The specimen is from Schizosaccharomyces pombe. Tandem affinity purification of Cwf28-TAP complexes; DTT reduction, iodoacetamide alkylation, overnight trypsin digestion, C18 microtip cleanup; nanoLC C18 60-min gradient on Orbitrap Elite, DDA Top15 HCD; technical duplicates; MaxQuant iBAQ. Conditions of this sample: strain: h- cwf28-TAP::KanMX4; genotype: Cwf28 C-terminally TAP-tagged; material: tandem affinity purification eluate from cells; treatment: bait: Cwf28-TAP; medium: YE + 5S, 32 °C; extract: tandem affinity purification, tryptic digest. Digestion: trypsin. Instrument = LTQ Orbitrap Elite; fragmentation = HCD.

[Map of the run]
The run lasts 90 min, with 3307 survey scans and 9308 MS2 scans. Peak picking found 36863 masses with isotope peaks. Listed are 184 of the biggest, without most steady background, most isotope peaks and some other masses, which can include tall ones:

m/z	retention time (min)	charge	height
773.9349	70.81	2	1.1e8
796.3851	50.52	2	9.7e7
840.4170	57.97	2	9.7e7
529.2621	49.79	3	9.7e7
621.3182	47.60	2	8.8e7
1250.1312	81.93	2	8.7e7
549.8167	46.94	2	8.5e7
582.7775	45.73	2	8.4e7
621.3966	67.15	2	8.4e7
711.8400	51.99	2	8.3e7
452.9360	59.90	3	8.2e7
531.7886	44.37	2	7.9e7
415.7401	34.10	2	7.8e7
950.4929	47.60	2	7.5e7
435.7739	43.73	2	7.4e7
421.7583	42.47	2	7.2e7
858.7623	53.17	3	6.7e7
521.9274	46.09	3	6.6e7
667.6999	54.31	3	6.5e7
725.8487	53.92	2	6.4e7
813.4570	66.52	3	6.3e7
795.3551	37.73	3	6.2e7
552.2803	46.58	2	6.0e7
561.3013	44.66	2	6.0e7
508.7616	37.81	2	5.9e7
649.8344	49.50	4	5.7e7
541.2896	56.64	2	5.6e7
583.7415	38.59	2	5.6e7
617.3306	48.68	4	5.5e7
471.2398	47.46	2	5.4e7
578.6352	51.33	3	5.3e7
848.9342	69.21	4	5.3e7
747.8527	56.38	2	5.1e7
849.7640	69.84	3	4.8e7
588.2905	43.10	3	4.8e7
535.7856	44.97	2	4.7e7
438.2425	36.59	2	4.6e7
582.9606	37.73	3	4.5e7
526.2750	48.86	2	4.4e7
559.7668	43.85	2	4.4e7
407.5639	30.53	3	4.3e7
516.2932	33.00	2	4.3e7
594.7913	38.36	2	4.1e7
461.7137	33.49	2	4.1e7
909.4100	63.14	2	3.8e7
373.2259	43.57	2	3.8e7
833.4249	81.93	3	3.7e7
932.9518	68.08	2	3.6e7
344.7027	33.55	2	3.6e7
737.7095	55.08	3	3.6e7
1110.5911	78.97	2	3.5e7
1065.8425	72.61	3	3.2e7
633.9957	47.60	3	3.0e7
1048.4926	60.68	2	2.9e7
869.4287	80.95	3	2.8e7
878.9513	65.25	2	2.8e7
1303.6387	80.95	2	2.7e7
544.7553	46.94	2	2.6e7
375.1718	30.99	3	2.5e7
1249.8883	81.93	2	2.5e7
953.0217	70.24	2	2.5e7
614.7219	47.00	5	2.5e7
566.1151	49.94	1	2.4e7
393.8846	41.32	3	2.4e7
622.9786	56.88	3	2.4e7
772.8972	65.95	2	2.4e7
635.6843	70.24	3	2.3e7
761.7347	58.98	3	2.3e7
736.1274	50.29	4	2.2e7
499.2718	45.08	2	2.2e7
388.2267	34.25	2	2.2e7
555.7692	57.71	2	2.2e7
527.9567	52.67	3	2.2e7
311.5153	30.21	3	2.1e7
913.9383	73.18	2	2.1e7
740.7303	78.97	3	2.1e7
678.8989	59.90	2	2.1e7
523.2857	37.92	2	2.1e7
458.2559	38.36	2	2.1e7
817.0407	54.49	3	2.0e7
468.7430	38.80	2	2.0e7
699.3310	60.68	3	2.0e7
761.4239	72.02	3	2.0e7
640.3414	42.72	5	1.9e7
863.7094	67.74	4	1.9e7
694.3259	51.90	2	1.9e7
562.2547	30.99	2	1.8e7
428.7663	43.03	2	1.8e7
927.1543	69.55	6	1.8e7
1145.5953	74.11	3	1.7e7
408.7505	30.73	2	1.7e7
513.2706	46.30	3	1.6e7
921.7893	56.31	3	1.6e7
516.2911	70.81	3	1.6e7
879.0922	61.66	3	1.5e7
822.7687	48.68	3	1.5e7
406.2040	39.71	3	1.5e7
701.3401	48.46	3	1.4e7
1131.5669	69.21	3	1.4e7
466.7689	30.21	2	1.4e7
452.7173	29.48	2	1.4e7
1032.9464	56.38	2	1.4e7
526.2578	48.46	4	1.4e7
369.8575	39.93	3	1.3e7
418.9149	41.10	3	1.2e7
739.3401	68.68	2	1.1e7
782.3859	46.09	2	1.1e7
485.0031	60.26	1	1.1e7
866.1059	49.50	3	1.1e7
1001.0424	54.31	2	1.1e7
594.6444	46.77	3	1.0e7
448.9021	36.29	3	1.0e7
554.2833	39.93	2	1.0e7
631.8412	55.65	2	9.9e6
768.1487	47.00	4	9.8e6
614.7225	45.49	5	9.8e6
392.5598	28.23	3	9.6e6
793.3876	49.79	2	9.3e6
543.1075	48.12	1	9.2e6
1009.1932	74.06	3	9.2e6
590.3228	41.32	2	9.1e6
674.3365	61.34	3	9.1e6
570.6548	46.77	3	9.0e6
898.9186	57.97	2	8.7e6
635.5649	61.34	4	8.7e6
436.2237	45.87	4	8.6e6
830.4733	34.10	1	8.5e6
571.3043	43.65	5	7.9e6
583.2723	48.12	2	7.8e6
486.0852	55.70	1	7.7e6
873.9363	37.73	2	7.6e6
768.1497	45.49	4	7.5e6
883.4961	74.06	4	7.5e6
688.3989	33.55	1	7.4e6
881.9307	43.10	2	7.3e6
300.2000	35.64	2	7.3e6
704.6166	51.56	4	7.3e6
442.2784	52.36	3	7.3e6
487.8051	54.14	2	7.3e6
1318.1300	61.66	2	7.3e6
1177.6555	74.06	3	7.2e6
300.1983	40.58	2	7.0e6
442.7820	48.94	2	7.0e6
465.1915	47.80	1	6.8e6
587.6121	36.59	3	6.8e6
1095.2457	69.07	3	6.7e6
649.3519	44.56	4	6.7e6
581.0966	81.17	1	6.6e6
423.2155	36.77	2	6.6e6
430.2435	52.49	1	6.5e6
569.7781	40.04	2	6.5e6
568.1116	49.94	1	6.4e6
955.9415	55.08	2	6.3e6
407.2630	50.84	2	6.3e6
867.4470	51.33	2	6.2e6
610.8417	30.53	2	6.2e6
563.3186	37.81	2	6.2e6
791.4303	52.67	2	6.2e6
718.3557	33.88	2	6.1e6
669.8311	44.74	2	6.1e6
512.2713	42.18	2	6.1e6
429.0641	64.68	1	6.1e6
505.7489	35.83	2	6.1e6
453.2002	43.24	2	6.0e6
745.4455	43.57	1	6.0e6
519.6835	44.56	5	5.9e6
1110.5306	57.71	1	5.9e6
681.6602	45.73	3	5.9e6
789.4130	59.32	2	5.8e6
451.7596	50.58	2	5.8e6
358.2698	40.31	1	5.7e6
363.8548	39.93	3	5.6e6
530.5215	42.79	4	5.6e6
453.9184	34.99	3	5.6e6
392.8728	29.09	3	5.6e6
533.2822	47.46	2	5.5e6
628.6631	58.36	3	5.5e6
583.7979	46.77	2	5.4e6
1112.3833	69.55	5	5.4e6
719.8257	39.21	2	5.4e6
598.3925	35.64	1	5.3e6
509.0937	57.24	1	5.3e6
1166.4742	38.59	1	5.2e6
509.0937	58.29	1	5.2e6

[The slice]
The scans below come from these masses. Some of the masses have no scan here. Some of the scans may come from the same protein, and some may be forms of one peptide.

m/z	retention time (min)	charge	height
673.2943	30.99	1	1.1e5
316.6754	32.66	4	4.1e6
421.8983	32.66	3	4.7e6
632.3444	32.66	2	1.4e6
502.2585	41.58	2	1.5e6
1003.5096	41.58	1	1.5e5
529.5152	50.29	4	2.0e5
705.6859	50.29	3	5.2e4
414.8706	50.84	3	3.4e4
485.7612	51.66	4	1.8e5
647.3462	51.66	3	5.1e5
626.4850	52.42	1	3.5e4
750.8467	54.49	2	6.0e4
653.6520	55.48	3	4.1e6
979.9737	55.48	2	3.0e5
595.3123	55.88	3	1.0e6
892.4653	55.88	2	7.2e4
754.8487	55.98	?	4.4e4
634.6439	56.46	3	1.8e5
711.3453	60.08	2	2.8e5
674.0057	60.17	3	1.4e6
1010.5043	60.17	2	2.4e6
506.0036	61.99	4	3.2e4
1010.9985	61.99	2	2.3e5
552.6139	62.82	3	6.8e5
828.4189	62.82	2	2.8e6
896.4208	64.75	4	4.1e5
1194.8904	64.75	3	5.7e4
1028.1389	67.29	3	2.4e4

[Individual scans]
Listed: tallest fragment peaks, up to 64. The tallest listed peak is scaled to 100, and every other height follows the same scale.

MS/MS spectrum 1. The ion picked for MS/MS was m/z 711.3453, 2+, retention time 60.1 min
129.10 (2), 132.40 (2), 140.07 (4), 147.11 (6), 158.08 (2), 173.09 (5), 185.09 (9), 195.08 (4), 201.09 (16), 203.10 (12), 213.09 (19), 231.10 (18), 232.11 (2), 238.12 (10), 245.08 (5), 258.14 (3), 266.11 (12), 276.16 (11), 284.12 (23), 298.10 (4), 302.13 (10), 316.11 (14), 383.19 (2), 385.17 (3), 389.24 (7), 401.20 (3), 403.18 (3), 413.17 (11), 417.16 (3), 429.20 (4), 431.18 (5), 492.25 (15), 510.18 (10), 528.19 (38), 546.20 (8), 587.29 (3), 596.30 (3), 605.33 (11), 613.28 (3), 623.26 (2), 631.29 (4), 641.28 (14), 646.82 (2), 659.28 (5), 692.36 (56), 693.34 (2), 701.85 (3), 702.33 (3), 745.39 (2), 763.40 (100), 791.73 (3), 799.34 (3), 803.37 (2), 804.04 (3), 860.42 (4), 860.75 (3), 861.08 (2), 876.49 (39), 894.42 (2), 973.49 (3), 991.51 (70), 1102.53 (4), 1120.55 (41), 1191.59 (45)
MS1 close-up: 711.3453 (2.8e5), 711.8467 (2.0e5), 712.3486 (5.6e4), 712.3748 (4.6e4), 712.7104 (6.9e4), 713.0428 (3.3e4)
Peak annotations:
  147.11 y1
  276.16 y2
  389.24 y3
  492.25 y4
  605.33 y5
  692.36 y6
  763.40 y7
  876.49 y8
  991.51 y9
  1120.55 y10
  1191.59 y11
  596.30 y11++
  646.82 y12++
  231.10 b2
  302.13 b3
  431.18 b4
  546.20 b5
  659.28 b6
  129.10 y1-H2O
  258.14 y2-H2O
  745.39 y7-H2O
  973.49 y9-H2O
  587.29 y11-H2O++
  213.09 b2-H2O
  284.12 b3-H2O
  413.17 b4-H2O
  528.19 b5-H2O
  641.28 b6-H2O
  799.34 b8-H2O
  203.10 a2
  403.18 a4
  631.29 a6
  702.33 precursor-H2O++
  173.09 TA internal
  201.09 AE internal
  245.08 ED internal
  298.10 AED-H2O internal
  316.11 AED internal
  417.16 TAED internal
  429.20 AEDL internal
Rank 1: ETAEDLASLCIEK
Estimated confidence: near certain
From: Elongator complex protein 1 (elp1, O59704)

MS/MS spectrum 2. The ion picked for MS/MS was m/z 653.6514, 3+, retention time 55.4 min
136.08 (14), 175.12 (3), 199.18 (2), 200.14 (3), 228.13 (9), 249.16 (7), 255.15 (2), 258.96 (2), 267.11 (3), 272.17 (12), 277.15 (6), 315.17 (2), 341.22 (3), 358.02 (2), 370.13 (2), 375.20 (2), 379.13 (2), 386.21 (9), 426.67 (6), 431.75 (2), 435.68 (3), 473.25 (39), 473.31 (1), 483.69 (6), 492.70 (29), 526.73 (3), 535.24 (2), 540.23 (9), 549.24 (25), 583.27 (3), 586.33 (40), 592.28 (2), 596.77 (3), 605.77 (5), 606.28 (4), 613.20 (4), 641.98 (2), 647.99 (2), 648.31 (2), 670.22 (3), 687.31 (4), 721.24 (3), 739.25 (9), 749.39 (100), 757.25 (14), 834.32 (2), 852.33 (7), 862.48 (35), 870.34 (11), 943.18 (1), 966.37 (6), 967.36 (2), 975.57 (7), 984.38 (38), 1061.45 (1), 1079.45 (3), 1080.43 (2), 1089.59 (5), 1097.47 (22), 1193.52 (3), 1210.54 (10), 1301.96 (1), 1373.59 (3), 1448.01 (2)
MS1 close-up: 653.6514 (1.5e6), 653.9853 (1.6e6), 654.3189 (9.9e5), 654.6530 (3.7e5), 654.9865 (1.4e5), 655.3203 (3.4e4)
Peak annotations:
  175.12 y1
  272.17 y2
  386.21 y3
  473.25 y4
  586.33 y5
  749.39 y6
  375.20 y6++
  862.48 y7
  431.75 y7++
  975.57 y8
  267.11 b2
  613.20 b5
  670.22 b6
  757.25 b7
  379.13 b7++
  870.34 b8
  435.68 b8++
  984.38 b9
  492.70 b9++
  1097.47 b10
  549.24 b10++
  1210.54 b11
  605.77 b11++
  687.31 b12++
  255.15 y2-NH3
  739.25 b7-H2O
  370.13 b7-H2O++
  852.33 b8-H2O
  426.67 b8-H2O++
  966.37 b9-H2O
  967.36 b9-NH3
  483.69 b9-H2O++
  1079.45 b10-H2O
  1080.43 b10-NH3
  540.23 b10-H2O++
  1193.52 b11-NH3
  596.77 b11-H2O++
  200.14 IN-CO internal
  228.13 IN internal
  249.16 LY-CO internal
  277.15 LY internal
  315.17 SIN internal
  341.22 INL internal
  136.08 imm(Y)
Rank 1: EHC[Carbamidomethyl]DAGSINLLYLSNPR
Estimated confidence: near certain
From: Elongator complex protein 1 (elp1, O59704)

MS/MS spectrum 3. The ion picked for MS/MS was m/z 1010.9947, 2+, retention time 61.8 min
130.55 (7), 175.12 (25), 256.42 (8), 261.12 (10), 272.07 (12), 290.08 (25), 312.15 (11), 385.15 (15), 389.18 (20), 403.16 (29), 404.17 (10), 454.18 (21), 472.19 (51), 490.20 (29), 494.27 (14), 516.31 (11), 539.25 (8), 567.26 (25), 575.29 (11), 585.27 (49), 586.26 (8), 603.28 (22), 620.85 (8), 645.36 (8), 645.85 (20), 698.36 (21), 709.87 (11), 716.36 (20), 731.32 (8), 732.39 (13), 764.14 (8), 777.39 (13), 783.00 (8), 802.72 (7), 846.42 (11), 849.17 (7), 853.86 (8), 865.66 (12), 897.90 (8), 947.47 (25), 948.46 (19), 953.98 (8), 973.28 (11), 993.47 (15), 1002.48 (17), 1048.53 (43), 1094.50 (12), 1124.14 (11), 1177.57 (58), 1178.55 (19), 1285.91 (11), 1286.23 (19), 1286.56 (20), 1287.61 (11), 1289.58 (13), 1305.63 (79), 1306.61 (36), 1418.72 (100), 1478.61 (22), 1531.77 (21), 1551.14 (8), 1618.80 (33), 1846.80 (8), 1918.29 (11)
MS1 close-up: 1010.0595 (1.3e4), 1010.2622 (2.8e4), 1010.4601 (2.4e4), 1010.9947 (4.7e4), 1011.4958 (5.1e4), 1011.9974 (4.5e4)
Peak annotations:
  175.12 y1
  516.31 y4
  645.36 y5
  732.39 y6
  846.42 y7
  947.47 y8
  1048.53 y9
  1177.57 y10
  1305.63 y11
  1418.72 y12
  709.87 y12++
  1531.77 y13
  1618.80 y14
  290.08 b2
  403.16 b3
  490.20 b4
  603.28 b5
  716.36 b6
  1289.58 b11
  1287.61 y11-H2O
  272.07 b2-H2O
  385.15 b3-H2O
  472.19 b4-H2O
  585.27 b5-H2O
  698.36 b6-H2O
  575.29 a5
  1002.48 precursor-NH3++
Rank 1: EC[Carbamidomethyl]LSILQQ[Deamidated]TTNSEDLIR
Estimated confidence: near certain
From: Elongator complex protein 1 (elp1, O59704)

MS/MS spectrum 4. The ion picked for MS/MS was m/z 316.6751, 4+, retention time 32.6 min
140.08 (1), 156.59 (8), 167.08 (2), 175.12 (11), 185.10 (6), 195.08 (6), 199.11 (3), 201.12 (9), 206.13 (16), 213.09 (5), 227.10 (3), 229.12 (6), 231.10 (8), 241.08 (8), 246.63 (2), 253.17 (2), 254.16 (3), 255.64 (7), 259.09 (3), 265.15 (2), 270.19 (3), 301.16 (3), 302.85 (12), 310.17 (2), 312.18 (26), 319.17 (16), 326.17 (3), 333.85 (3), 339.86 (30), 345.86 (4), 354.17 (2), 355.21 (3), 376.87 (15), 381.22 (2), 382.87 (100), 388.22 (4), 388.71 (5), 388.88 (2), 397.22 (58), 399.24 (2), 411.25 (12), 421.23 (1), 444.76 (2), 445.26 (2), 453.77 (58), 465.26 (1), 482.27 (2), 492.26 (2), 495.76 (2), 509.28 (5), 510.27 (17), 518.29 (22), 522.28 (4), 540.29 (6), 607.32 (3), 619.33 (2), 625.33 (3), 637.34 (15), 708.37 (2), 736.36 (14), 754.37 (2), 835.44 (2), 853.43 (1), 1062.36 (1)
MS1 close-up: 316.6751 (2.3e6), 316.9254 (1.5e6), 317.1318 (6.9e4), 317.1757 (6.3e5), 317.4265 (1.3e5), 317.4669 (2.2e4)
Peak annotations:
  175.12 y1
  312.18 y2
  156.59 y2++
  411.25 y3
  206.13 y3++
  540.29 y4
  637.34 y5
  319.17 y5++
  397.22 y6++
  265.15 y6+++
  453.77 y7++
  302.85 y7+++
  518.29 y8++
  345.86 y8+++
  388.88 y9+++
  229.12 b2
  853.43 b7
  522.28 y4-H2O
  619.33 y5-H2O
  310.17 y5-H2O++
  388.22 y6-H2O++
  388.71 y6-NH3++
  444.76 y7-H2O++
  509.28 y8-H2O++
  835.44 b7-H2O
  201.12 a2
  199.11 PE-CO internal
  227.10 PE internal
  231.10 EE-CO internal
  241.08 EE-H2O internal
  254.16 RP internal
  259.09 EE internal
  270.19 IR internal
  326.17 PEV internal
  381.22 EIR-H2O internal
  399.24 EIR internal
  482.27 RPEV internal
Rank 1: VEEIRPEVHR
Estimated confidence: near certain
From: Elongator complex protein 1 (elp1, O59704)

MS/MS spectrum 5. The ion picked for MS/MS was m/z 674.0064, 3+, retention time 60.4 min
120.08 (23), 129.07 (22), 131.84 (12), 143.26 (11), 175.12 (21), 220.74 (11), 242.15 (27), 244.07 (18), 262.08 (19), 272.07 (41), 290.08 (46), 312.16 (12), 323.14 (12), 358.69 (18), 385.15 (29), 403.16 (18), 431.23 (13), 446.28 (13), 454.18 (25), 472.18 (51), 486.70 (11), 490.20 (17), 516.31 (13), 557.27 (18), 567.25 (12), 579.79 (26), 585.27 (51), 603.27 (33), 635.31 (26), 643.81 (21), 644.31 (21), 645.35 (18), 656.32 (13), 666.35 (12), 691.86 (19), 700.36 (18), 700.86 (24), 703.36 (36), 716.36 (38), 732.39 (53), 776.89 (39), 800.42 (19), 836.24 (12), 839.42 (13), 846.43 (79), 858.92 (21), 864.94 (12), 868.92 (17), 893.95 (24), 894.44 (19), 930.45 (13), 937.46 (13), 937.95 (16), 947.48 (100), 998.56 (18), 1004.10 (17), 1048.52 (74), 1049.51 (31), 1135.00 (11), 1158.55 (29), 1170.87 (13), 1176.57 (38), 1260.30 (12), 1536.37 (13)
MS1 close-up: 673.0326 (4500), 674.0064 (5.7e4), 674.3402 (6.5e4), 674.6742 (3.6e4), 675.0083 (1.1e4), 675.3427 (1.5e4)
Compared with scan 3, the neutral mass is about 0.98 Da lighter. Recurring here: that scan's b6, y1, y4, y5, y6, y7, y8 and y9. Moved by the same mass: that scan's y10 to 1176.57.
Peak annotations:
  175.12 y1
  516.31 y4
  645.35 y5
  732.39 y6
  846.43 y7
  947.48 y8
  1048.52 y9
  1176.57 y10
  290.08 b2
  403.16 b3
  490.20 b4
  603.27 b5
  716.36 b6
  930.45 y8-NH3
  579.79 y10-H2O++
  643.81 y11-H2O++
  644.31 y11-NH3++
  700.36 y12-H2O++
  700.86 y12-NH3++
  800.42 y14-H2O++
  937.46 y16-NH3++
  272.07 b2-H2O
  385.15 b3-H2O
  472.18 b4-H2O
  585.27 b5-H2O
  262.08 a2
  242.15 LQ internal
Rank 1: EC[Carbamidomethyl]LSILQQTTNSEDLIR
Estimated confidence: near certain
From: Elongator complex protein 1 (elp1, O59704)

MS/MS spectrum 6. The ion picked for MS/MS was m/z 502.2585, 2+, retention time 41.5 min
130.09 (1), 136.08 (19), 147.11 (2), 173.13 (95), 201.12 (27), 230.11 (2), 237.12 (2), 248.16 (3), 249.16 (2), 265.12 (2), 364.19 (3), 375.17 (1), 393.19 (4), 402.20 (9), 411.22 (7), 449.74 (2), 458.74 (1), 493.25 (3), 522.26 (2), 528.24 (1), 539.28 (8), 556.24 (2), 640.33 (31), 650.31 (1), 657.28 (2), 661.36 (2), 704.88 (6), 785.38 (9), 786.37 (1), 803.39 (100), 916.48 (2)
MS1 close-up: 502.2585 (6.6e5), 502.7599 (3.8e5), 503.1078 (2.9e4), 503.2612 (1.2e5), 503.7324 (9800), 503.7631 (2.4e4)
Peak annotations:
  147.11 y1
  248.16 y2
  411.22 y3
  539.28 y4
  640.33 y5
  803.39 y6
  402.20 y6++
  916.48 y7
  458.74 y7++
  201.12 b2
  364.19 b3
  130.09 y1-NH3
  522.26 y4-NH3
  785.38 y6-H2O
  786.37 y6-NH3
  449.74 y7-H2O++
  173.13 a2
  493.25 precursor-H2O++
  230.11 TQ internal
  237.12 YT-CO internal
  265.12 YT internal
  556.24 YTQY internal
  136.08 imm(Y)
Rank 1: SLYTQYTK
Estimated confidence: near certain
From: Elongator complex protein 1 (elp1, O59704)

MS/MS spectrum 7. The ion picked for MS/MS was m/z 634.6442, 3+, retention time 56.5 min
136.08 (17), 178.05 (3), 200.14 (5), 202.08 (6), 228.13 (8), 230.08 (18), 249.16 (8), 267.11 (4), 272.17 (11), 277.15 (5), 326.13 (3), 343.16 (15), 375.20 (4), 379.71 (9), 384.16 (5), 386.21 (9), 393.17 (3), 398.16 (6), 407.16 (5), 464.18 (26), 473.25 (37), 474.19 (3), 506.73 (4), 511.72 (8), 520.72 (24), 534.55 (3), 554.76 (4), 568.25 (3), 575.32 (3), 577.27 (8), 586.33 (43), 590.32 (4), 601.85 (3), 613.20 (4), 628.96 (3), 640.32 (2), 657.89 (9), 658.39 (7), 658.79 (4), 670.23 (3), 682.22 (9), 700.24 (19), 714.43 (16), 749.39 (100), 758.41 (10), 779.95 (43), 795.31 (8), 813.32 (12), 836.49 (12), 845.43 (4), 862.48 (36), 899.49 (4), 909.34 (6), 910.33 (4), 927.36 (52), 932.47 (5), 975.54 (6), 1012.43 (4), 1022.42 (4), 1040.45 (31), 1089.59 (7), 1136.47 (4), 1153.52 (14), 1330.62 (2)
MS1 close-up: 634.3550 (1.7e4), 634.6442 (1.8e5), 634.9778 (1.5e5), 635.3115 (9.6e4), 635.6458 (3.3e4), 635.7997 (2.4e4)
Against scan 2, this peptide measures about 57.02 Da lighter. The peaks in common include that scan's b2, y2, y3, y4, y5, y6, y6++ and y7. Moved by the same mass, divided by the ion's charge: scan 2's b6 to 613.20, b7 to 700.24, b8 to 813.32, b8++ to 407.16, b9 to 927.36.
Peak annotations:
  272.17 y2
  386.21 y3
  473.25 y4
  586.33 y5
  749.39 y6
  375.20 y6++
  862.48 y7
  1089.59 y9
  601.85 y10++
  267.11 b2
  613.20 b6
  700.24 b7
  813.32 b8
  407.16 b8++
  927.36 b9
  464.18 b9++
  1040.45 b10
  520.72 b10++
  1153.52 b11
  577.27 b11++
  658.79 b12++
  682.22 b7-H2O
  795.31 b8-H2O
  398.16 b8-H2O++
  909.34 b9-H2O
  910.33 b9-NH3
  511.72 b10-H2O++
  628.96 precursor-NH3+++
  200.14 IN-CO internal
  202.08 SN internal
  228.13 IN internal
  249.16 LY-CO internal
  277.15 LY internal
  136.08 imm(Y)
Rank 1: EHCDAGSINLLYLSNPR
Estimated confidence: near certain
From: Elongator complex protein 1 (elp1, O59704)

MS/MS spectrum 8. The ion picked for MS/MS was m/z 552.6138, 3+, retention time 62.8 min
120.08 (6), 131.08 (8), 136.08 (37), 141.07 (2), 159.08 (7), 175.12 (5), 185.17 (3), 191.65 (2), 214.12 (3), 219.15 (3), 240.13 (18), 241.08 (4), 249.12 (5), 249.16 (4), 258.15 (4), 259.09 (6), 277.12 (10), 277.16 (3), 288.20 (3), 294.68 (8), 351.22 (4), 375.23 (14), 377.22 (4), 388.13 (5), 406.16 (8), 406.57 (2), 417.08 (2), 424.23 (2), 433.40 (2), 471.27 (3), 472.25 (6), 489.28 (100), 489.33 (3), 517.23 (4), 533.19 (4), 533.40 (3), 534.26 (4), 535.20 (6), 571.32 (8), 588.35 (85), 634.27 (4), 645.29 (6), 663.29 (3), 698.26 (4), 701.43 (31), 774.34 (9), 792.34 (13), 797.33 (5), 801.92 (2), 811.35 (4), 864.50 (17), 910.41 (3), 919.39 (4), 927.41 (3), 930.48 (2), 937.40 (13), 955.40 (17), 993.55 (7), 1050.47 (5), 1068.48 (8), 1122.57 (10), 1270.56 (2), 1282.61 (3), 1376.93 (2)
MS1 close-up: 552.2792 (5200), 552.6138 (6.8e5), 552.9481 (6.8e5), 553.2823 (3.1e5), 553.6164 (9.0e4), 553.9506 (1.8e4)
Peak annotations:
  175.12 y1
  288.20 y2
  375.23 y3
  489.28 y4
  588.35 y5
  294.68 y5++
  701.43 y6
  351.22 y6++
  864.50 y7
  993.55 y8
  1122.57 y9
  159.08 b2
  258.15 b3
  534.26 b5
  663.29 b6
  792.34 b7
  955.40 b8
  1068.48 b9
  471.27 y4-H2O
  472.25 y4-NH3
  571.32 y5-NH3
  424.23 y7-NH3++
  141.07 b2-H2O
  240.13 b3-H2O
  645.29 b6-H2O
  774.34 b7-H2O
  937.40 b8-H2O
  1050.47 b9-H2O
  131.08 a2
  927.41 a8
  241.08 EE-H2O internal
  249.12 FE-CO internal
  249.16 YL-CO internal
  259.09 EE internal
  277.12 FE internal
  277.16 YL internal
  388.13 EEE internal
  406.16 FEE internal
  535.20 FEEE internal
  120.08 imm(F)
  136.08 imm(Y)
Rank 1: GTVFEEEYLVNSLR
Estimated confidence: near certain
From: Elongator complex protein 1 (elp1, O59704)

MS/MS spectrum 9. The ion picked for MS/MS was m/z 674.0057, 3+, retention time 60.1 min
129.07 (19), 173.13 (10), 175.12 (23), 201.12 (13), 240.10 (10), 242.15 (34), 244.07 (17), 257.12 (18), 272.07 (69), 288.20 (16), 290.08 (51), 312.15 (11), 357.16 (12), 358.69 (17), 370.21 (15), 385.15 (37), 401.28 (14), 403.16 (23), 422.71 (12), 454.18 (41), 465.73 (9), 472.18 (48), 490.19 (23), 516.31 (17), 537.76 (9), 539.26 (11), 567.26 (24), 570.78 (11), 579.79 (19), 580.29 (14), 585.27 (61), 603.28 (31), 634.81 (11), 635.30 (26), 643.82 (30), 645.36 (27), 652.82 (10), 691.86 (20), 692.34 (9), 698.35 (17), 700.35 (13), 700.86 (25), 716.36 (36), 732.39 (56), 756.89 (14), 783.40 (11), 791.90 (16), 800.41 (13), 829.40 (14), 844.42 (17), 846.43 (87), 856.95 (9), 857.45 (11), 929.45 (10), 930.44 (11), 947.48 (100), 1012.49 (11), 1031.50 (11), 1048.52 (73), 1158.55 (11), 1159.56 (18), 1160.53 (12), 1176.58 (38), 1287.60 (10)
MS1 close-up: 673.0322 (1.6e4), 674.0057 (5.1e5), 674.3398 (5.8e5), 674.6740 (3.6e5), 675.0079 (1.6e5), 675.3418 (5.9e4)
The same precursor as scan 5 and at about the same time. The peaks in common include scan 5's y1, y4, y5, y6, y7, y8, y9 and y10.
Peak annotations:
  175.12 y1
  288.20 y2
  401.28 y3
  516.31 y4
  645.36 y5
  732.39 y6
  846.43 y7
  947.48 y8
  1048.52 y9
  1176.58 y10
  652.82 y11++
  290.08 b2
  403.16 b3
  490.19 b4
  603.28 b5
  716.36 b6
  844.42 b7
  829.40 y7-NH3
  930.44 y8-NH3
  465.73 y8-NH3++
  1031.50 y9-NH3
  1159.56 y10-NH3
  579.79 y10-H2O++
  580.29 y10-NH3++
  1287.60 y11-NH3
  643.82 y11-H2O++
  700.35 y12-H2O++
  700.86 y12-NH3++
  756.89 y13-H2O++
  800.41 y14-H2O++
  856.95 y15-H2O++
  857.45 y15-NH3++
  272.07 b2-H2O
  385.15 b3-H2O
  472.18 b4-H2O
  585.27 b5-H2O
  698.35 b6-H2O
  173.13 LS-CO internal
  201.12 LS internal
  242.15 LQ internal
  257.12 QQ internal
  370.21 LQQ internal
Rank 1: EC[Carbamidomethyl]LSILQQTTNSEDLIR
Estimated confidence: near certain
From: Elongator complex protein 1 (elp1, O59704)

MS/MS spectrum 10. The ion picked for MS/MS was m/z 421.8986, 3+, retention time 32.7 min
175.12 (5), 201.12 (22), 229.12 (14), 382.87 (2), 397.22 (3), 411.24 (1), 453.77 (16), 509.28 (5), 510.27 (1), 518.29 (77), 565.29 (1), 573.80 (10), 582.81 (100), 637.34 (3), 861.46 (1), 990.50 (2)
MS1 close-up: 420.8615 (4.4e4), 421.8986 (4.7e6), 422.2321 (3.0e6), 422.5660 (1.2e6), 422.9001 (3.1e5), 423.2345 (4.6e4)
Same neutral mass as scan 4, in a different charge state and at about the same time. The peaks in common include scan 4's b2, y1, y3, y5, y6++, y7++ and y8++.
Peak annotations:
  175.12 y1
  411.24 y3
  637.34 y5
  397.22 y6++
  453.77 y7++
  518.29 y8++
  582.81 y9++
  229.12 b2
  509.28 y8-H2O++
  573.80 y9-H2O++
  201.12 a2
Rank 1: VEEIRPEVHR
Estimated confidence: near certain
From: Elongator complex protein 1 (elp1, O59704)

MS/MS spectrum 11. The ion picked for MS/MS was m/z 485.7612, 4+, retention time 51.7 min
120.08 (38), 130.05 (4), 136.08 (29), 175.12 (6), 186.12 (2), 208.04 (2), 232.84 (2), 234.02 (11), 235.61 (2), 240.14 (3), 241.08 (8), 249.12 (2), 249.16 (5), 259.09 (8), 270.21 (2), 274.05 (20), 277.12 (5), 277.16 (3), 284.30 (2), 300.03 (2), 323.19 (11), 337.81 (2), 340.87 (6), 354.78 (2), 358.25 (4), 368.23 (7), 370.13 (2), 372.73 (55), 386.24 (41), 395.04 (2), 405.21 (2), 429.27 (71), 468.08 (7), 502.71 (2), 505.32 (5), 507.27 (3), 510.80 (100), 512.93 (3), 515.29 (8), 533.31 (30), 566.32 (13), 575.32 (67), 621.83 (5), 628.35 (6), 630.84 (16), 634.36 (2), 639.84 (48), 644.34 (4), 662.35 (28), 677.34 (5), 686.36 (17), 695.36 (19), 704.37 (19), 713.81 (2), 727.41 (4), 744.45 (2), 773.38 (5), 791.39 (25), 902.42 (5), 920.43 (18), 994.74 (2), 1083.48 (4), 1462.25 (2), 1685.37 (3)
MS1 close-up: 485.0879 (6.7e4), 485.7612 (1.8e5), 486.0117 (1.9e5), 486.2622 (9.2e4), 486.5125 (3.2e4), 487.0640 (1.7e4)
Peak annotations:
  175.12 y1
  323.19 y5++
  744.45 y6
  372.73 y6++
  429.27 y7++
  510.80 y8++
  340.87 y8+++
  575.32 y9++
  639.84 y10++
  704.37 y11++
  186.12 b2
  386.24 b4
  533.31 b5
  662.35 b6
  791.39 b7
  920.43 b8
  628.35 y5-NH3
  727.41 y6-NH3
  566.32 y9-H2O++
  630.84 y10-H2O++
  695.36 y11-H2O++
  368.23 b4-H2O
  515.29 b5-H2O
  644.34 b6-H2O
  773.38 b7-H2O
  902.42 b8-H2O
  358.25 a4
  634.36 a6
  241.08 EE-H2O internal
  249.12 FE-CO internal
  259.09 EE internal
  277.12 FE internal
  120.08 imm(F)
  136.08 imm(Y)
Rank 1: KGTVFEEEYLVNSLRR
Estimated confidence: near certain
From: Elongator complex protein 1 (elp1, O59704)

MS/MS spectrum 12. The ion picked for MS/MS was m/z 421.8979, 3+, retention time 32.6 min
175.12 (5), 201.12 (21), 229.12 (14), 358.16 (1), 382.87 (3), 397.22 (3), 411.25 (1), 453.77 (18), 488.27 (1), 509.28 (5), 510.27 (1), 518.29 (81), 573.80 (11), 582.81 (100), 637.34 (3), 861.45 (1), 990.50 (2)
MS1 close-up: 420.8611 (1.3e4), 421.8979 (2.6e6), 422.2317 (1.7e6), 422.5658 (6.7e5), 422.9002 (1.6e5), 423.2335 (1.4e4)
The same neutral mass as scan 4, in a different charge state and at about the same time. Recurring here: scan 4's b2, y1, y3, y5, y6++, y7++ and y8++.
Peak annotations:
  175.12 y1
  411.25 y3
  637.34 y5
  397.22 y6++
  453.77 y7++
  518.29 y8++
  582.81 y9++
  229.12 b2
  358.16 b3
  509.28 y8-H2O++
  573.80 y9-H2O++
  201.12 a2
Rank 1: VEEIRPEVHR
Estimated confidence: near certain
From: Elongator complex protein 1 (elp1, O59704)

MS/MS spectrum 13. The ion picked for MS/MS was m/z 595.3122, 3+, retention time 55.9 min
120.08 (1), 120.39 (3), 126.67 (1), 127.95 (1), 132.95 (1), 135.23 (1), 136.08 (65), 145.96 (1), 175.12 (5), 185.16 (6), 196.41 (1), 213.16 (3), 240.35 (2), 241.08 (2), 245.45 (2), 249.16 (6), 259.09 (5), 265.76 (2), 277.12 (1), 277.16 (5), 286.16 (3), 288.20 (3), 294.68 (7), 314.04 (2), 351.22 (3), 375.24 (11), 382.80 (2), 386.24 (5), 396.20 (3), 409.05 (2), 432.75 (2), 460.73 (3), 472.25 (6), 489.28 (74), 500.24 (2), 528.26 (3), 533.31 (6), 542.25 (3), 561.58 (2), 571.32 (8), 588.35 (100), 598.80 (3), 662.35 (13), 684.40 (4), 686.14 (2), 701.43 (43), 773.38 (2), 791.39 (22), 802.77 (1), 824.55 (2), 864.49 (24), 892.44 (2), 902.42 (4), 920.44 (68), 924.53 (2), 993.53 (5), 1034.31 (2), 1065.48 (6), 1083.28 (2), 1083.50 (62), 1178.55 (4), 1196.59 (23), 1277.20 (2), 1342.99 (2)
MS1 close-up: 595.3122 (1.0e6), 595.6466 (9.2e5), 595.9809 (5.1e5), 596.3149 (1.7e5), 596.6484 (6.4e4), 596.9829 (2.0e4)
Compared with scan 8, the neutral mass is about 128.10 Da heavier. The peaks in common include scan 8's y3, y4, y5, y5++, y6, y6++, y7 and y8. Shifted by that mass: that scan's b3 to 386.24 (b4 here), b5 to 662.35 (b6 here), b6 to 791.39 (b7 here), b7 to 920.44 (b8 here), b8 to 1083.50 (b9 here).
Peak annotations:
  175.12 y1
  288.20 y2
  375.24 y3
  489.28 y4
  588.35 y5
  294.68 y5++
  701.43 y6
  351.22 y6++
  864.49 y7
  432.75 y7++
  993.53 y8
  386.24 b4
  533.31 b5
  662.35 b6
  791.39 b7
  396.20 b7++
  920.44 b8
  460.73 b8++
  1083.50 b9
  542.25 b9++
  1196.59 b10
  598.80 b10++
  472.25 y4-NH3
  571.32 y5-NH3
  286.16 y5-NH3++
  684.40 y6-NH3
  773.38 b7-H2O
  902.42 b8-H2O
  1065.48 b9-H2O
  892.44 a8
  185.16 LV-CO internal
  213.16 LV internal
  241.08 EE-H2O internal
  249.16 YL-CO internal
  259.09 EE internal
  277.12 FE internal
  277.16 YL internal
  120.08 imm(F)
  136.08 imm(Y)
Rank 1: KGTVFEEEYLVNSLR
Estimated confidence: near certain
From: Elongator complex protein 1 (elp1, O59704)

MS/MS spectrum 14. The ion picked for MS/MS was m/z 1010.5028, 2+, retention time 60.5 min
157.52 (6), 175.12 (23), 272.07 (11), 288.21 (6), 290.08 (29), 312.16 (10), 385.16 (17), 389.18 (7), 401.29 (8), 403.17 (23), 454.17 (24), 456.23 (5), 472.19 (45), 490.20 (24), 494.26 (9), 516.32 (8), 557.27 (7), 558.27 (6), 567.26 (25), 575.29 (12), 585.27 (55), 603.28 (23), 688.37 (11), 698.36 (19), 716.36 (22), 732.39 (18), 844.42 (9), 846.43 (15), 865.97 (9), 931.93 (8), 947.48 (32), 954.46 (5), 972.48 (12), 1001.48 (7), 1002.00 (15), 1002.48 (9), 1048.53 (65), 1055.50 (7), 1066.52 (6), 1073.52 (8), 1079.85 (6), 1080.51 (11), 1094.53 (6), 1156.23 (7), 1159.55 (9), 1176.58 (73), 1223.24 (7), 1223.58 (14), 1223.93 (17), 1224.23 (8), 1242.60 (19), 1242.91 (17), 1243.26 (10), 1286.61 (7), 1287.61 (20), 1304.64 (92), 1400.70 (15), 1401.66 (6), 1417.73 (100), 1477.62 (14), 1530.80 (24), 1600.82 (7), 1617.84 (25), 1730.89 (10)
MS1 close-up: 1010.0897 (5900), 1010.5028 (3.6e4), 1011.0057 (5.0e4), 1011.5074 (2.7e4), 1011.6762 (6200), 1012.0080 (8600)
The same neutral mass as scan 9, at another charge and at about the same time. Recurring here: that scan's y2, y3, y4, y6, y7, y8, y9 and y10.
Peak annotations:
  175.12 y1
  288.21 y2
  401.29 y3
  516.32 y4
  732.39 y6
  846.43 y7
  947.48 y8
  1048.53 y9
  1176.58 y10
  1304.64 y11
  1417.73 y12
  1530.80 y13
  1617.84 y14
  865.97 y15++
  290.08 b2
  403.17 b3
  490.20 b4
  603.28 b5
  716.36 b6
  844.42 b7
  972.48 b8
  1073.52 b9
  1159.55 y10-NH3
  1287.61 y11-NH3
  1400.70 y12-NH3
  1600.82 y14-NH3
  272.07 b2-H2O
  385.16 b3-H2O
  472.19 b4-H2O
  585.27 b5-H2O
  698.36 b6-H2O
  954.46 b8-H2O
  575.29 a5
  688.37 a6
  1001.48 precursor-H2O++
  1002.00 precursor-NH3++
Rank 1: EC[Carbamidomethyl]LSILQQTTNSEDLIR
Estimated confidence: near certain
From: Elongator complex protein 1 (elp1, O59704)

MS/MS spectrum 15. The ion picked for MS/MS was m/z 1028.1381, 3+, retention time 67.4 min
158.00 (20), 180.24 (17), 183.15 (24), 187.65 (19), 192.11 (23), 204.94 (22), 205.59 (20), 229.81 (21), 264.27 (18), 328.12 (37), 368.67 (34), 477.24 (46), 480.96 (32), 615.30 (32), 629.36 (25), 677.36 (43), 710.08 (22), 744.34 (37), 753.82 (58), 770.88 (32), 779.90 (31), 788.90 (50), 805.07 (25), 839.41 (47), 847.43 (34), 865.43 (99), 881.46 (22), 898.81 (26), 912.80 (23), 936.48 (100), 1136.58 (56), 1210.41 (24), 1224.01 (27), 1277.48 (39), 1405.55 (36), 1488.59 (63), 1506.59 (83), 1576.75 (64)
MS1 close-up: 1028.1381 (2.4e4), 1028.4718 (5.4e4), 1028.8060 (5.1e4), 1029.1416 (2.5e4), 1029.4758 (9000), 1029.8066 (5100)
Peak annotations:
  477.24 y4
  677.36 y6
  865.43 y8
  936.48 y9
  1136.58 y11
  1576.75 y15
  788.90 y15++
  839.41 y16++
  615.30 b5
  744.34 b6
  1506.59 b13
  847.43 y8-H2O
  779.90 y15-H2O++
  1488.59 b13-H2O
  183.15 a2
  328.12 PDD internal
Rank 1: PISWMEGTMEDQTPDDISLASTSLSTNR
Estimated confidence: very likely
From: Elongator complex protein 1 (elp1, O59704)

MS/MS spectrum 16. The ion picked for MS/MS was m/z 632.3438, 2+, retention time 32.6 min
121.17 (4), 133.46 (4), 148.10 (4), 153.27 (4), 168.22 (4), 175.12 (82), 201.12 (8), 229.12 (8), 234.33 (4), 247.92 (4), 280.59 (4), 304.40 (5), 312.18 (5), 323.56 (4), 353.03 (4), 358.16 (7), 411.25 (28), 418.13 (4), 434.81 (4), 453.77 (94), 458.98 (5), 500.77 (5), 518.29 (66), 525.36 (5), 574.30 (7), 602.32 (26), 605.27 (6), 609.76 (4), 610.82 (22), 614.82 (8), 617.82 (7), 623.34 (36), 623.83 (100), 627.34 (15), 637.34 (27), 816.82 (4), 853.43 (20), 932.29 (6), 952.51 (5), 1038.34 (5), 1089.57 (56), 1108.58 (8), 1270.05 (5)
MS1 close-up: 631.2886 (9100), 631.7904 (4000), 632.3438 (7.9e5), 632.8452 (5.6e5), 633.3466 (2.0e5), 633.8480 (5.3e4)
The same neutral mass as scan 10, in a different charge state and at about the same time. The peaks in common include that scan's b2, y1, y3, y5, y7++ and y8++.
Peak annotations:
  175.12 y1
  312.18 y2
  411.25 y3
  637.34 y5
  453.77 y7++
  518.29 y8++
  229.12 b2
  358.16 b3
  952.51 b8
  1089.57 b9
  574.30 y9-NH3++
  201.12 a2
  623.34 precursor-H2O++
  623.83 precursor-NH3++
Rank 1: VEEIRPEVHR
Estimated confidence: near certain
From: Elongator complex protein 1 (elp1, O59704)

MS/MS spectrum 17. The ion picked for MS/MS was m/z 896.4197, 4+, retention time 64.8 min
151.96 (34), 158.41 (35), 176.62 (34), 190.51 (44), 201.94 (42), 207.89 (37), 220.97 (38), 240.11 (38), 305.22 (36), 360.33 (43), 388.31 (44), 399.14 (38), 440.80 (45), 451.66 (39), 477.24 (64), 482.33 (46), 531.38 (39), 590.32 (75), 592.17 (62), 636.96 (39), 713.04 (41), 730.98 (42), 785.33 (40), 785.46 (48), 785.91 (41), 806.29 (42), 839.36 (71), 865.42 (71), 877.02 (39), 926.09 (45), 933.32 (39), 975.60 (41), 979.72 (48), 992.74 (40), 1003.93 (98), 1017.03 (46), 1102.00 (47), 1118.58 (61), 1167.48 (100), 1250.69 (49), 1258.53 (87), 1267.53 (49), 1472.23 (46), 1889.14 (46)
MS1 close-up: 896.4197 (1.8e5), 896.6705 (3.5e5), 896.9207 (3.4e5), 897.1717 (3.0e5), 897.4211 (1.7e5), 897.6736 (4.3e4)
Peak annotations:
  477.24 y4
  590.32 y5
  865.42 y8
  1003.93 b17++
  1167.48 b20++
  1267.53 b22++
  1118.58 y11-H2O
  1258.53 b22-H2O++
Rank 1: KKEDPISWMEGTMEDQTPDDISLASTSLSTNR
Estimated confidence: toss-up
From: Elongator complex protein 1 (elp1, O59704), if the peptide is right

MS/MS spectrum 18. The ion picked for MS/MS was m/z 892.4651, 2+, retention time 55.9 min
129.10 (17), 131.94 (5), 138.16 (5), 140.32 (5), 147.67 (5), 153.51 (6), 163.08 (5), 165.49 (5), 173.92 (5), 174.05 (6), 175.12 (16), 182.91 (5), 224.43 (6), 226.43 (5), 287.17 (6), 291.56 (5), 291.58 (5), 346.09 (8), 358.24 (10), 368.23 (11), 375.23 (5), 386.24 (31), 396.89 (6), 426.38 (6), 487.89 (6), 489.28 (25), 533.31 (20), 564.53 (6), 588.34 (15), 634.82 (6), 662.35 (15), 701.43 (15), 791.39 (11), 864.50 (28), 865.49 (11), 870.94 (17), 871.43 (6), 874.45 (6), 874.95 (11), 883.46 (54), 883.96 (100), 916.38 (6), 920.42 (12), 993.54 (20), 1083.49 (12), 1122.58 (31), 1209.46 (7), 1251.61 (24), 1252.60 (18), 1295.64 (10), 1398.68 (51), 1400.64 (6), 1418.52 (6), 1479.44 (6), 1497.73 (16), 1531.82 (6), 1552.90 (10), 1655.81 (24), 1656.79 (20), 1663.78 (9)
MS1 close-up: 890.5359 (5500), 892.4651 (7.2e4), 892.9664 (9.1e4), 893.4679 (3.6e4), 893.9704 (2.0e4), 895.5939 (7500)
Same neutral mass as scan 13, in a different charge state and at about the same time. Shared peaks include that scan's b9, y1, y3, y4, y5, y6, y7 and y8.
Peak annotations:
  175.12 y1
  375.23 y3
  489.28 y4
  588.34 y5
  701.43 y6
  864.50 y7
  993.54 y8
  1122.58 y9
  1251.61 y10
  1398.68 y11
  1497.73 y12
  1655.81 y14
  287.17 b3
  386.24 b4
  533.31 b5
  662.35 b6
  791.39 b7
  920.42 b8
  1083.49 b9
  1295.64 b11
  368.23 b4-H2O
  358.24 a4
  883.46 precursor-H2O++
  883.96 precursor-NH3++
Rank 1: KGTVFEEEYLVNSLR
Estimated confidence: near certain
From: Elongator complex protein 1 (elp1, O59704)

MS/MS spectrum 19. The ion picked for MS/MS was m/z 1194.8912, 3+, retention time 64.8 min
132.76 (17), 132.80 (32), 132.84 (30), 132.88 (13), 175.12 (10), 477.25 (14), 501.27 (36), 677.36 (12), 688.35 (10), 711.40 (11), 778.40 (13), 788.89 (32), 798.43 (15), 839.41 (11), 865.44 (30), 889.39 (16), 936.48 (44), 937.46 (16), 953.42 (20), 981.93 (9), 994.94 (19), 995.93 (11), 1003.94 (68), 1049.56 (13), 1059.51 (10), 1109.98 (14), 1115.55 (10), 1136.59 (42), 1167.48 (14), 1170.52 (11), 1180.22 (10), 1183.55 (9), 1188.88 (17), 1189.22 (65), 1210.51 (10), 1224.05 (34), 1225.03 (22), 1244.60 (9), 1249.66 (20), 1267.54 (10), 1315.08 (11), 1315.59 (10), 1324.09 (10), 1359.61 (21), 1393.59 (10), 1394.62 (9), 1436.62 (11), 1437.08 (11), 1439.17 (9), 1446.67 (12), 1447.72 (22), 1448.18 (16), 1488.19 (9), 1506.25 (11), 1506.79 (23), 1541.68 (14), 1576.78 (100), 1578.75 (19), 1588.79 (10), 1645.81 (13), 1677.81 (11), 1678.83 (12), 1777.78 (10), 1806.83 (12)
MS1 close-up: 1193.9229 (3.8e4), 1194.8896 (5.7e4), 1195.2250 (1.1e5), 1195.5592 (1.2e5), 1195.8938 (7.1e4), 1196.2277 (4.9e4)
Relative to scan 15, this peptide measures about 500.26 Da heavier. Shared peaks include that scan's y4, y6, y8, y9, y11, y15, y15++ and y16++. Moved by the same mass: that scan's b5 to 1115.55 (b9 here), b6 to 1244.60 (b10 here).
Peak annotations:
  175.12 y1
  477.25 y4
  677.36 y6
  778.40 y7
  865.44 y8
  936.48 y9
  1049.56 y10
  1136.59 y11
  1249.66 y12
  1576.78 y15
  788.89 y15++
  1677.81 y16
  839.41 y16++
  1436.62 y26++
  1541.68 y28++
  501.27 b4
  711.40 b6
  798.43 b7
  1115.55 b9
  1244.60 b10
  1777.78 b15
  889.39 b15++
  953.42 b16++
  1003.94 b17++
  1109.98 b19++
  1167.48 b20++
  1224.05 b21++
  1267.54 b22++
  1324.09 b23++
  1359.61 b24++
  994.94 b17-H2O++
  1315.08 b23-H2O++
  1315.59 b23-NH3++
  1394.62 b25-NH3++
  1488.19 b27-H2O++
  1188.88 precursor-H2O+++
  1189.22 precursor-NH3+++
  1678.83 y16 M+1
Rank 1: KKEDPISWMEGTMEDQTPDDISLASTSLSTNR
Estimated confidence: near certain
From: Elongator complex protein 1 (elp1, O59704)

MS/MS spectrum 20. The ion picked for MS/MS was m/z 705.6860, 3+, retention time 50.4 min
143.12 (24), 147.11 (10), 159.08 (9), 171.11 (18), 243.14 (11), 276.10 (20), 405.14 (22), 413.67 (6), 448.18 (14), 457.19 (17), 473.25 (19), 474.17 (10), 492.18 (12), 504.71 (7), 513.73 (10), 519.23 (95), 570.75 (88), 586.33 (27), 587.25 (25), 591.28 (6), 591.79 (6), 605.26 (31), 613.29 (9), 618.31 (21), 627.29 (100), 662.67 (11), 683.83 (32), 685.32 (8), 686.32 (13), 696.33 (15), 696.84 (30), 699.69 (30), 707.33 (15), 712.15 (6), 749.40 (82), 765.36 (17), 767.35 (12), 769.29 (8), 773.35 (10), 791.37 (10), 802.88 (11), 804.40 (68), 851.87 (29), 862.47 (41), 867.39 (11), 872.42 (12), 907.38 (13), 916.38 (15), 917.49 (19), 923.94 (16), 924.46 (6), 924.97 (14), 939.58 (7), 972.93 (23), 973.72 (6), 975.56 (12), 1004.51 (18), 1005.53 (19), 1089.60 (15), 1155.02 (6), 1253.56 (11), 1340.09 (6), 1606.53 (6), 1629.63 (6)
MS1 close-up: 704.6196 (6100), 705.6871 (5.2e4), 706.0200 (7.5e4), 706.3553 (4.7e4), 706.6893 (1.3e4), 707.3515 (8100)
Against scan 2, the neutral mass is about 156.10 Da heavier. Recurring here: scan 2's y4, y5, y6, y7 and y8. Moved by the same mass, divided by the ion's charge: scan 2's b5 to 769.29 (b6 here), b7++ to 457.19 (b8++ here), b8++ to 513.73 (b9++ here), b9++ to 570.75 (b10++ here), b10 to 1253.56 (b11 here).
Peak annotations:
  473.25 y4
  586.33 y5
  749.40 y6
  862.47 y7
  975.56 y8
  1089.60 y9
  769.29 b6
  413.67 b7++
  457.19 b8++
  513.73 b9++
  570.75 b10++
  1253.56 b11
  627.29 b11++
  683.83 b12++
  765.36 b13++
  448.18 b8-H2O++
  504.71 b9-H2O++
  699.69 precursor-H2O+++
Rank 1: REHC[Carbamidomethyl]DAGSINLLYLSNPR
Estimated confidence: near certain
From: Elongator complex protein 1 (elp1, O59704)

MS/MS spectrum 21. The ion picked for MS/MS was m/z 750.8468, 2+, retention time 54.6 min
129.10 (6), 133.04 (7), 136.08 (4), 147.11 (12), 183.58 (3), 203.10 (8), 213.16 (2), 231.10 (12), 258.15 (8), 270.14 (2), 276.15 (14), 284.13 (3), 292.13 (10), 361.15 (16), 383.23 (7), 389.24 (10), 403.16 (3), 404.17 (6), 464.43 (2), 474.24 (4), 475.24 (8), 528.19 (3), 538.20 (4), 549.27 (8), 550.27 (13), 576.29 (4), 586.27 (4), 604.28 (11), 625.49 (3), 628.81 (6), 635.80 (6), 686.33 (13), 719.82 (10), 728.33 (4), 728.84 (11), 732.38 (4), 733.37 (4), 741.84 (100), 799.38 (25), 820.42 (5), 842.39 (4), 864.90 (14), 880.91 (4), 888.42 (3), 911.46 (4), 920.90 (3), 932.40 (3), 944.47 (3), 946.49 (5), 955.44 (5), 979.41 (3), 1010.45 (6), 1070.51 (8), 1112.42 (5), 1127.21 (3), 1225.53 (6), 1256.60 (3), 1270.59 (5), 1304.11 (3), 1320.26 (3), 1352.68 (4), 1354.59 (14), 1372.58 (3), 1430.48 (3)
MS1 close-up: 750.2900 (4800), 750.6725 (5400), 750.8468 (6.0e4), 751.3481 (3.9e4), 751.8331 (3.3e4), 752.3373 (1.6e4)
Compared with scan 1, this peptide measures about 79.00 Da heavier. The peaks in common include that scan's b2, y1, y2 and y3. Shifted by that mass, divided by the ion's charge: that scan's y9 to 1070.51, y11 to 1270.59, y11++ to 635.80, y12++ to 686.33.
Peak annotations:
  147.11 y1
  276.15 y2
  389.24 y3
  549.27 y4
  820.42 y7
  1070.51 y9
  1270.59 y11
  635.80 y11++
  686.33 y12++
  231.10 b2
  1225.53 b11
  1354.59 b12
  129.10 y1-H2O
  258.15 y2-H2O
  284.13 b3-H2O
  203.10 a2
  741.84 precursor-H2O++
  361.15 SLC[Carbamidomethyl] internal
  403.16 C[Carbamidomethyl]IE internal
  474.24 SLC[Carbamidomethyl]I internal
  133.04 imm(C(cam))
Rank 1: ETAEDLASLC[Carbamidomethyl]IEK + a sodium ion in place of a proton (+21.982 Da) (site open)
Estimated confidence: very likely
From: Elongator complex protein 1 (elp1, O59704)

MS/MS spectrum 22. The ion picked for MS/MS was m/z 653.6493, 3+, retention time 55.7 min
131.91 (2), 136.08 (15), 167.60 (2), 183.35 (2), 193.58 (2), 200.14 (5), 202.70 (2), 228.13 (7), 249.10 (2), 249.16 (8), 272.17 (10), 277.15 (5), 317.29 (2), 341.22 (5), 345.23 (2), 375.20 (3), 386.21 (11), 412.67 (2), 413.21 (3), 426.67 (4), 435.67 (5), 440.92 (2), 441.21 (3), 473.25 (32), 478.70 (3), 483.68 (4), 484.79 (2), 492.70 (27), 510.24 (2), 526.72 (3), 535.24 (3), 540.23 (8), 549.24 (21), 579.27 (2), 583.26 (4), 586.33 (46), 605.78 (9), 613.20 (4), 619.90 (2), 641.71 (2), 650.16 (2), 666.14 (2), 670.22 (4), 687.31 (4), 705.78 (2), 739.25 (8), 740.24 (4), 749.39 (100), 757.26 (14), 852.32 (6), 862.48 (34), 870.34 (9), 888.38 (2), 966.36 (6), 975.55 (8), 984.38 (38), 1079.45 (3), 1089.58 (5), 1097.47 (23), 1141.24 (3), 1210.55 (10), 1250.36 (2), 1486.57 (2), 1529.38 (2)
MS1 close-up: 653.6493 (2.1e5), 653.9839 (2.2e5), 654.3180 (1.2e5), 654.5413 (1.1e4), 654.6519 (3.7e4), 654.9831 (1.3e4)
Same precursor as scan 2 and at about the same time. Recurring here: scan 2's y2, y3, y4, y5, y6, y6++, y7 and y8.
Peak annotations:
  272.17 y2
  386.21 y3
  473.25 y4
  586.33 y5
  749.39 y6
  375.20 y6++
  862.48 y7
  975.55 y8
  613.20 b5
  670.22 b6
  757.26 b7
  870.34 b8
  435.67 b8++
  984.38 b9
  492.70 b9++
  1097.47 b10
  549.24 b10++
  1210.55 b11
  605.78 b11++
  687.31 b12++
  249.10 b2-H2O
  739.25 b7-H2O
  852.32 b8-H2O
  426.67 b8-H2O++
  966.36 b9-H2O
  483.68 b9-H2O++
  1079.45 b10-H2O
  540.23 b10-H2O++
  200.14 IN-CO internal
  228.13 IN internal
  249.16 LY-CO internal
  277.15 LY internal
  341.22 INL internal
  136.08 imm(Y)
Rank 1: EHC[Carbamidomethyl]DAGSINLLYLSNPR
Estimated confidence: near certain
From: Elongator complex protein 1 (elp1, O59704)

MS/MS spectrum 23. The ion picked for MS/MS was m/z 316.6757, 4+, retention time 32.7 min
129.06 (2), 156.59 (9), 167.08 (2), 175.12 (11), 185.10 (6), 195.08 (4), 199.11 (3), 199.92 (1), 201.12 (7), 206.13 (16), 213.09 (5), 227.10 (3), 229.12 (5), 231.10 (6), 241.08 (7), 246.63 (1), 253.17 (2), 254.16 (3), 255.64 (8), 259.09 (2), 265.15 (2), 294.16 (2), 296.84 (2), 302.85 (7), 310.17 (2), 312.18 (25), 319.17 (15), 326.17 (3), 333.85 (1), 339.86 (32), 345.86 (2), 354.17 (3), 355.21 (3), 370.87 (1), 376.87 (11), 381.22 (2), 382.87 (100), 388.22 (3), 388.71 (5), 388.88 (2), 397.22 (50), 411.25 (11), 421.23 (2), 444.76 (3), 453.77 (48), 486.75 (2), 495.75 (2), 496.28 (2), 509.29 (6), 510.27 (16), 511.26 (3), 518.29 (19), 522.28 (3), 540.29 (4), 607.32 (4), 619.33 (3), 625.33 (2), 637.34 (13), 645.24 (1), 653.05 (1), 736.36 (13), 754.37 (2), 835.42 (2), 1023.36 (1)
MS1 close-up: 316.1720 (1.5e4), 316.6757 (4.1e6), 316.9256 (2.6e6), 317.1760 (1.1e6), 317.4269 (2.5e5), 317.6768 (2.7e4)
Same neutral mass as scan 10, at another charge and at about the same time. The peaks in common include scan 10's b2, y1, y3, y5, y6++, y7++ and y8++.
Peak annotations:
  175.12 y1
  312.18 y2
  156.59 y2++
  411.25 y3
  206.13 y3++
  540.29 y4
  637.34 y5
  319.17 y5++
  397.22 y6++
  265.15 y6+++
  453.77 y7++
  302.85 y7+++
  518.29 y8++
  345.86 y8+++
  388.88 y9+++
  229.12 b2
  522.28 y4-H2O
  619.33 y5-H2O
  310.17 y5-H2O++
  388.22 y6-H2O++
  388.71 y6-NH3++
  444.76 y7-H2O++
  509.29 y8-H2O++
  201.12 a2
  199.11 PE-CO internal
  227.10 PE internal
  231.10 EE-CO internal
  241.08 EE-H2O internal
  254.16 RP internal
  259.09 EE internal
  326.17 PEV internal
Rank 1: VEEIRPEVHR
Estimated confidence: near certain
From: Elongator complex protein 1 (elp1, O59704)

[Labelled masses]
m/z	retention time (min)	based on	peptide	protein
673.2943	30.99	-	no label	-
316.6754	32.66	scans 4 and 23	VEEIRPEVHR	elp1
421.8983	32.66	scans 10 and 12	VEEIRPEVHR	elp1
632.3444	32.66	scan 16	VEEIRPEVHR	elp1
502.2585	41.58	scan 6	SLYTQYTK	elp1
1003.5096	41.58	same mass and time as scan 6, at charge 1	SLYTQYTK	elp1
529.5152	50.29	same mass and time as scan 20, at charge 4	REHC[Carbamidomethyl]DAGSINLLYLSNPR	elp1
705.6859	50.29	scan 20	REHC[Carbamidomethyl]DAGSINLLYLSNPR	elp1
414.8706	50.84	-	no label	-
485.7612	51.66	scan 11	KGTVFEEEYLVNSLRR	elp1
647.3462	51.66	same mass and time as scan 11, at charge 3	KGTVFEEEYLVNSLRR	elp1
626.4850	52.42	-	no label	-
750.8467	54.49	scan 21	ETAEDLASLC[Carbamidomethyl]IEK with a sodium ion in place of a proton (+21.982 Da); the site is not settled	elp1
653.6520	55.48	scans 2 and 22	EHC[Carbamidomethyl]DAGSINLLYLSNPR	elp1
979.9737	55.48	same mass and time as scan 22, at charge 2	EHC[Carbamidomethyl]DAGSINLLYLSNPR	elp1
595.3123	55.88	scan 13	KGTVFEEEYLVNSLR	elp1
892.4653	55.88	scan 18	KGTVFEEEYLVNSLR	elp1
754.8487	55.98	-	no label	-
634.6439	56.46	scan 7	EHCDAGSINLLYLSNPR	elp1
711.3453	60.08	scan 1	ETAEDLASLCIEK	elp1
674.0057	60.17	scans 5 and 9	EC[Carbamidomethyl]LSILQQTTNSEDLIR	elp1
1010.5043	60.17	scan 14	EC[Carbamidomethyl]LSILQQTTNSEDLIR	elp1
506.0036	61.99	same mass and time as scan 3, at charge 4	EC[Carbamidomethyl]LSILQQ[Deamidated]TTNSEDLIR	elp1
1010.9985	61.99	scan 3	EC[Carbamidomethyl]LSILQQ[Deamidated]TTNSEDLIR	elp1
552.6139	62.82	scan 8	GTVFEEEYLVNSLR	elp1
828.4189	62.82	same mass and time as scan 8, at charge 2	GTVFEEEYLVNSLR	elp1
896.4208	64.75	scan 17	KKEDPISWMEGTMEDQTPDDISLASTSLSTNR (uncertain)	elp1, if the peptide is right
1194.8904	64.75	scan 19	KKEDPISWMEGTMEDQTPDDISLASTSLSTNR	elp1
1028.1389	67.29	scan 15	PISWMEGTMEDQTPDDISLASTSLSTNR	elp1

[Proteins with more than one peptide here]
- Scans 1, 2, 3, 4, 5, 6, 7, 8, 9, 10, 11, 12, 13, 14, 15, 16, 18, 19, 20, 21, 22 and 23: 11 peptides of Elongator complex protein 1 (elp1, O59704). These scans cover residues 974-1021, 1089-1128, 1155-1170 and 1175-1184 of its 1253 residues. Scan 17 may belong here too.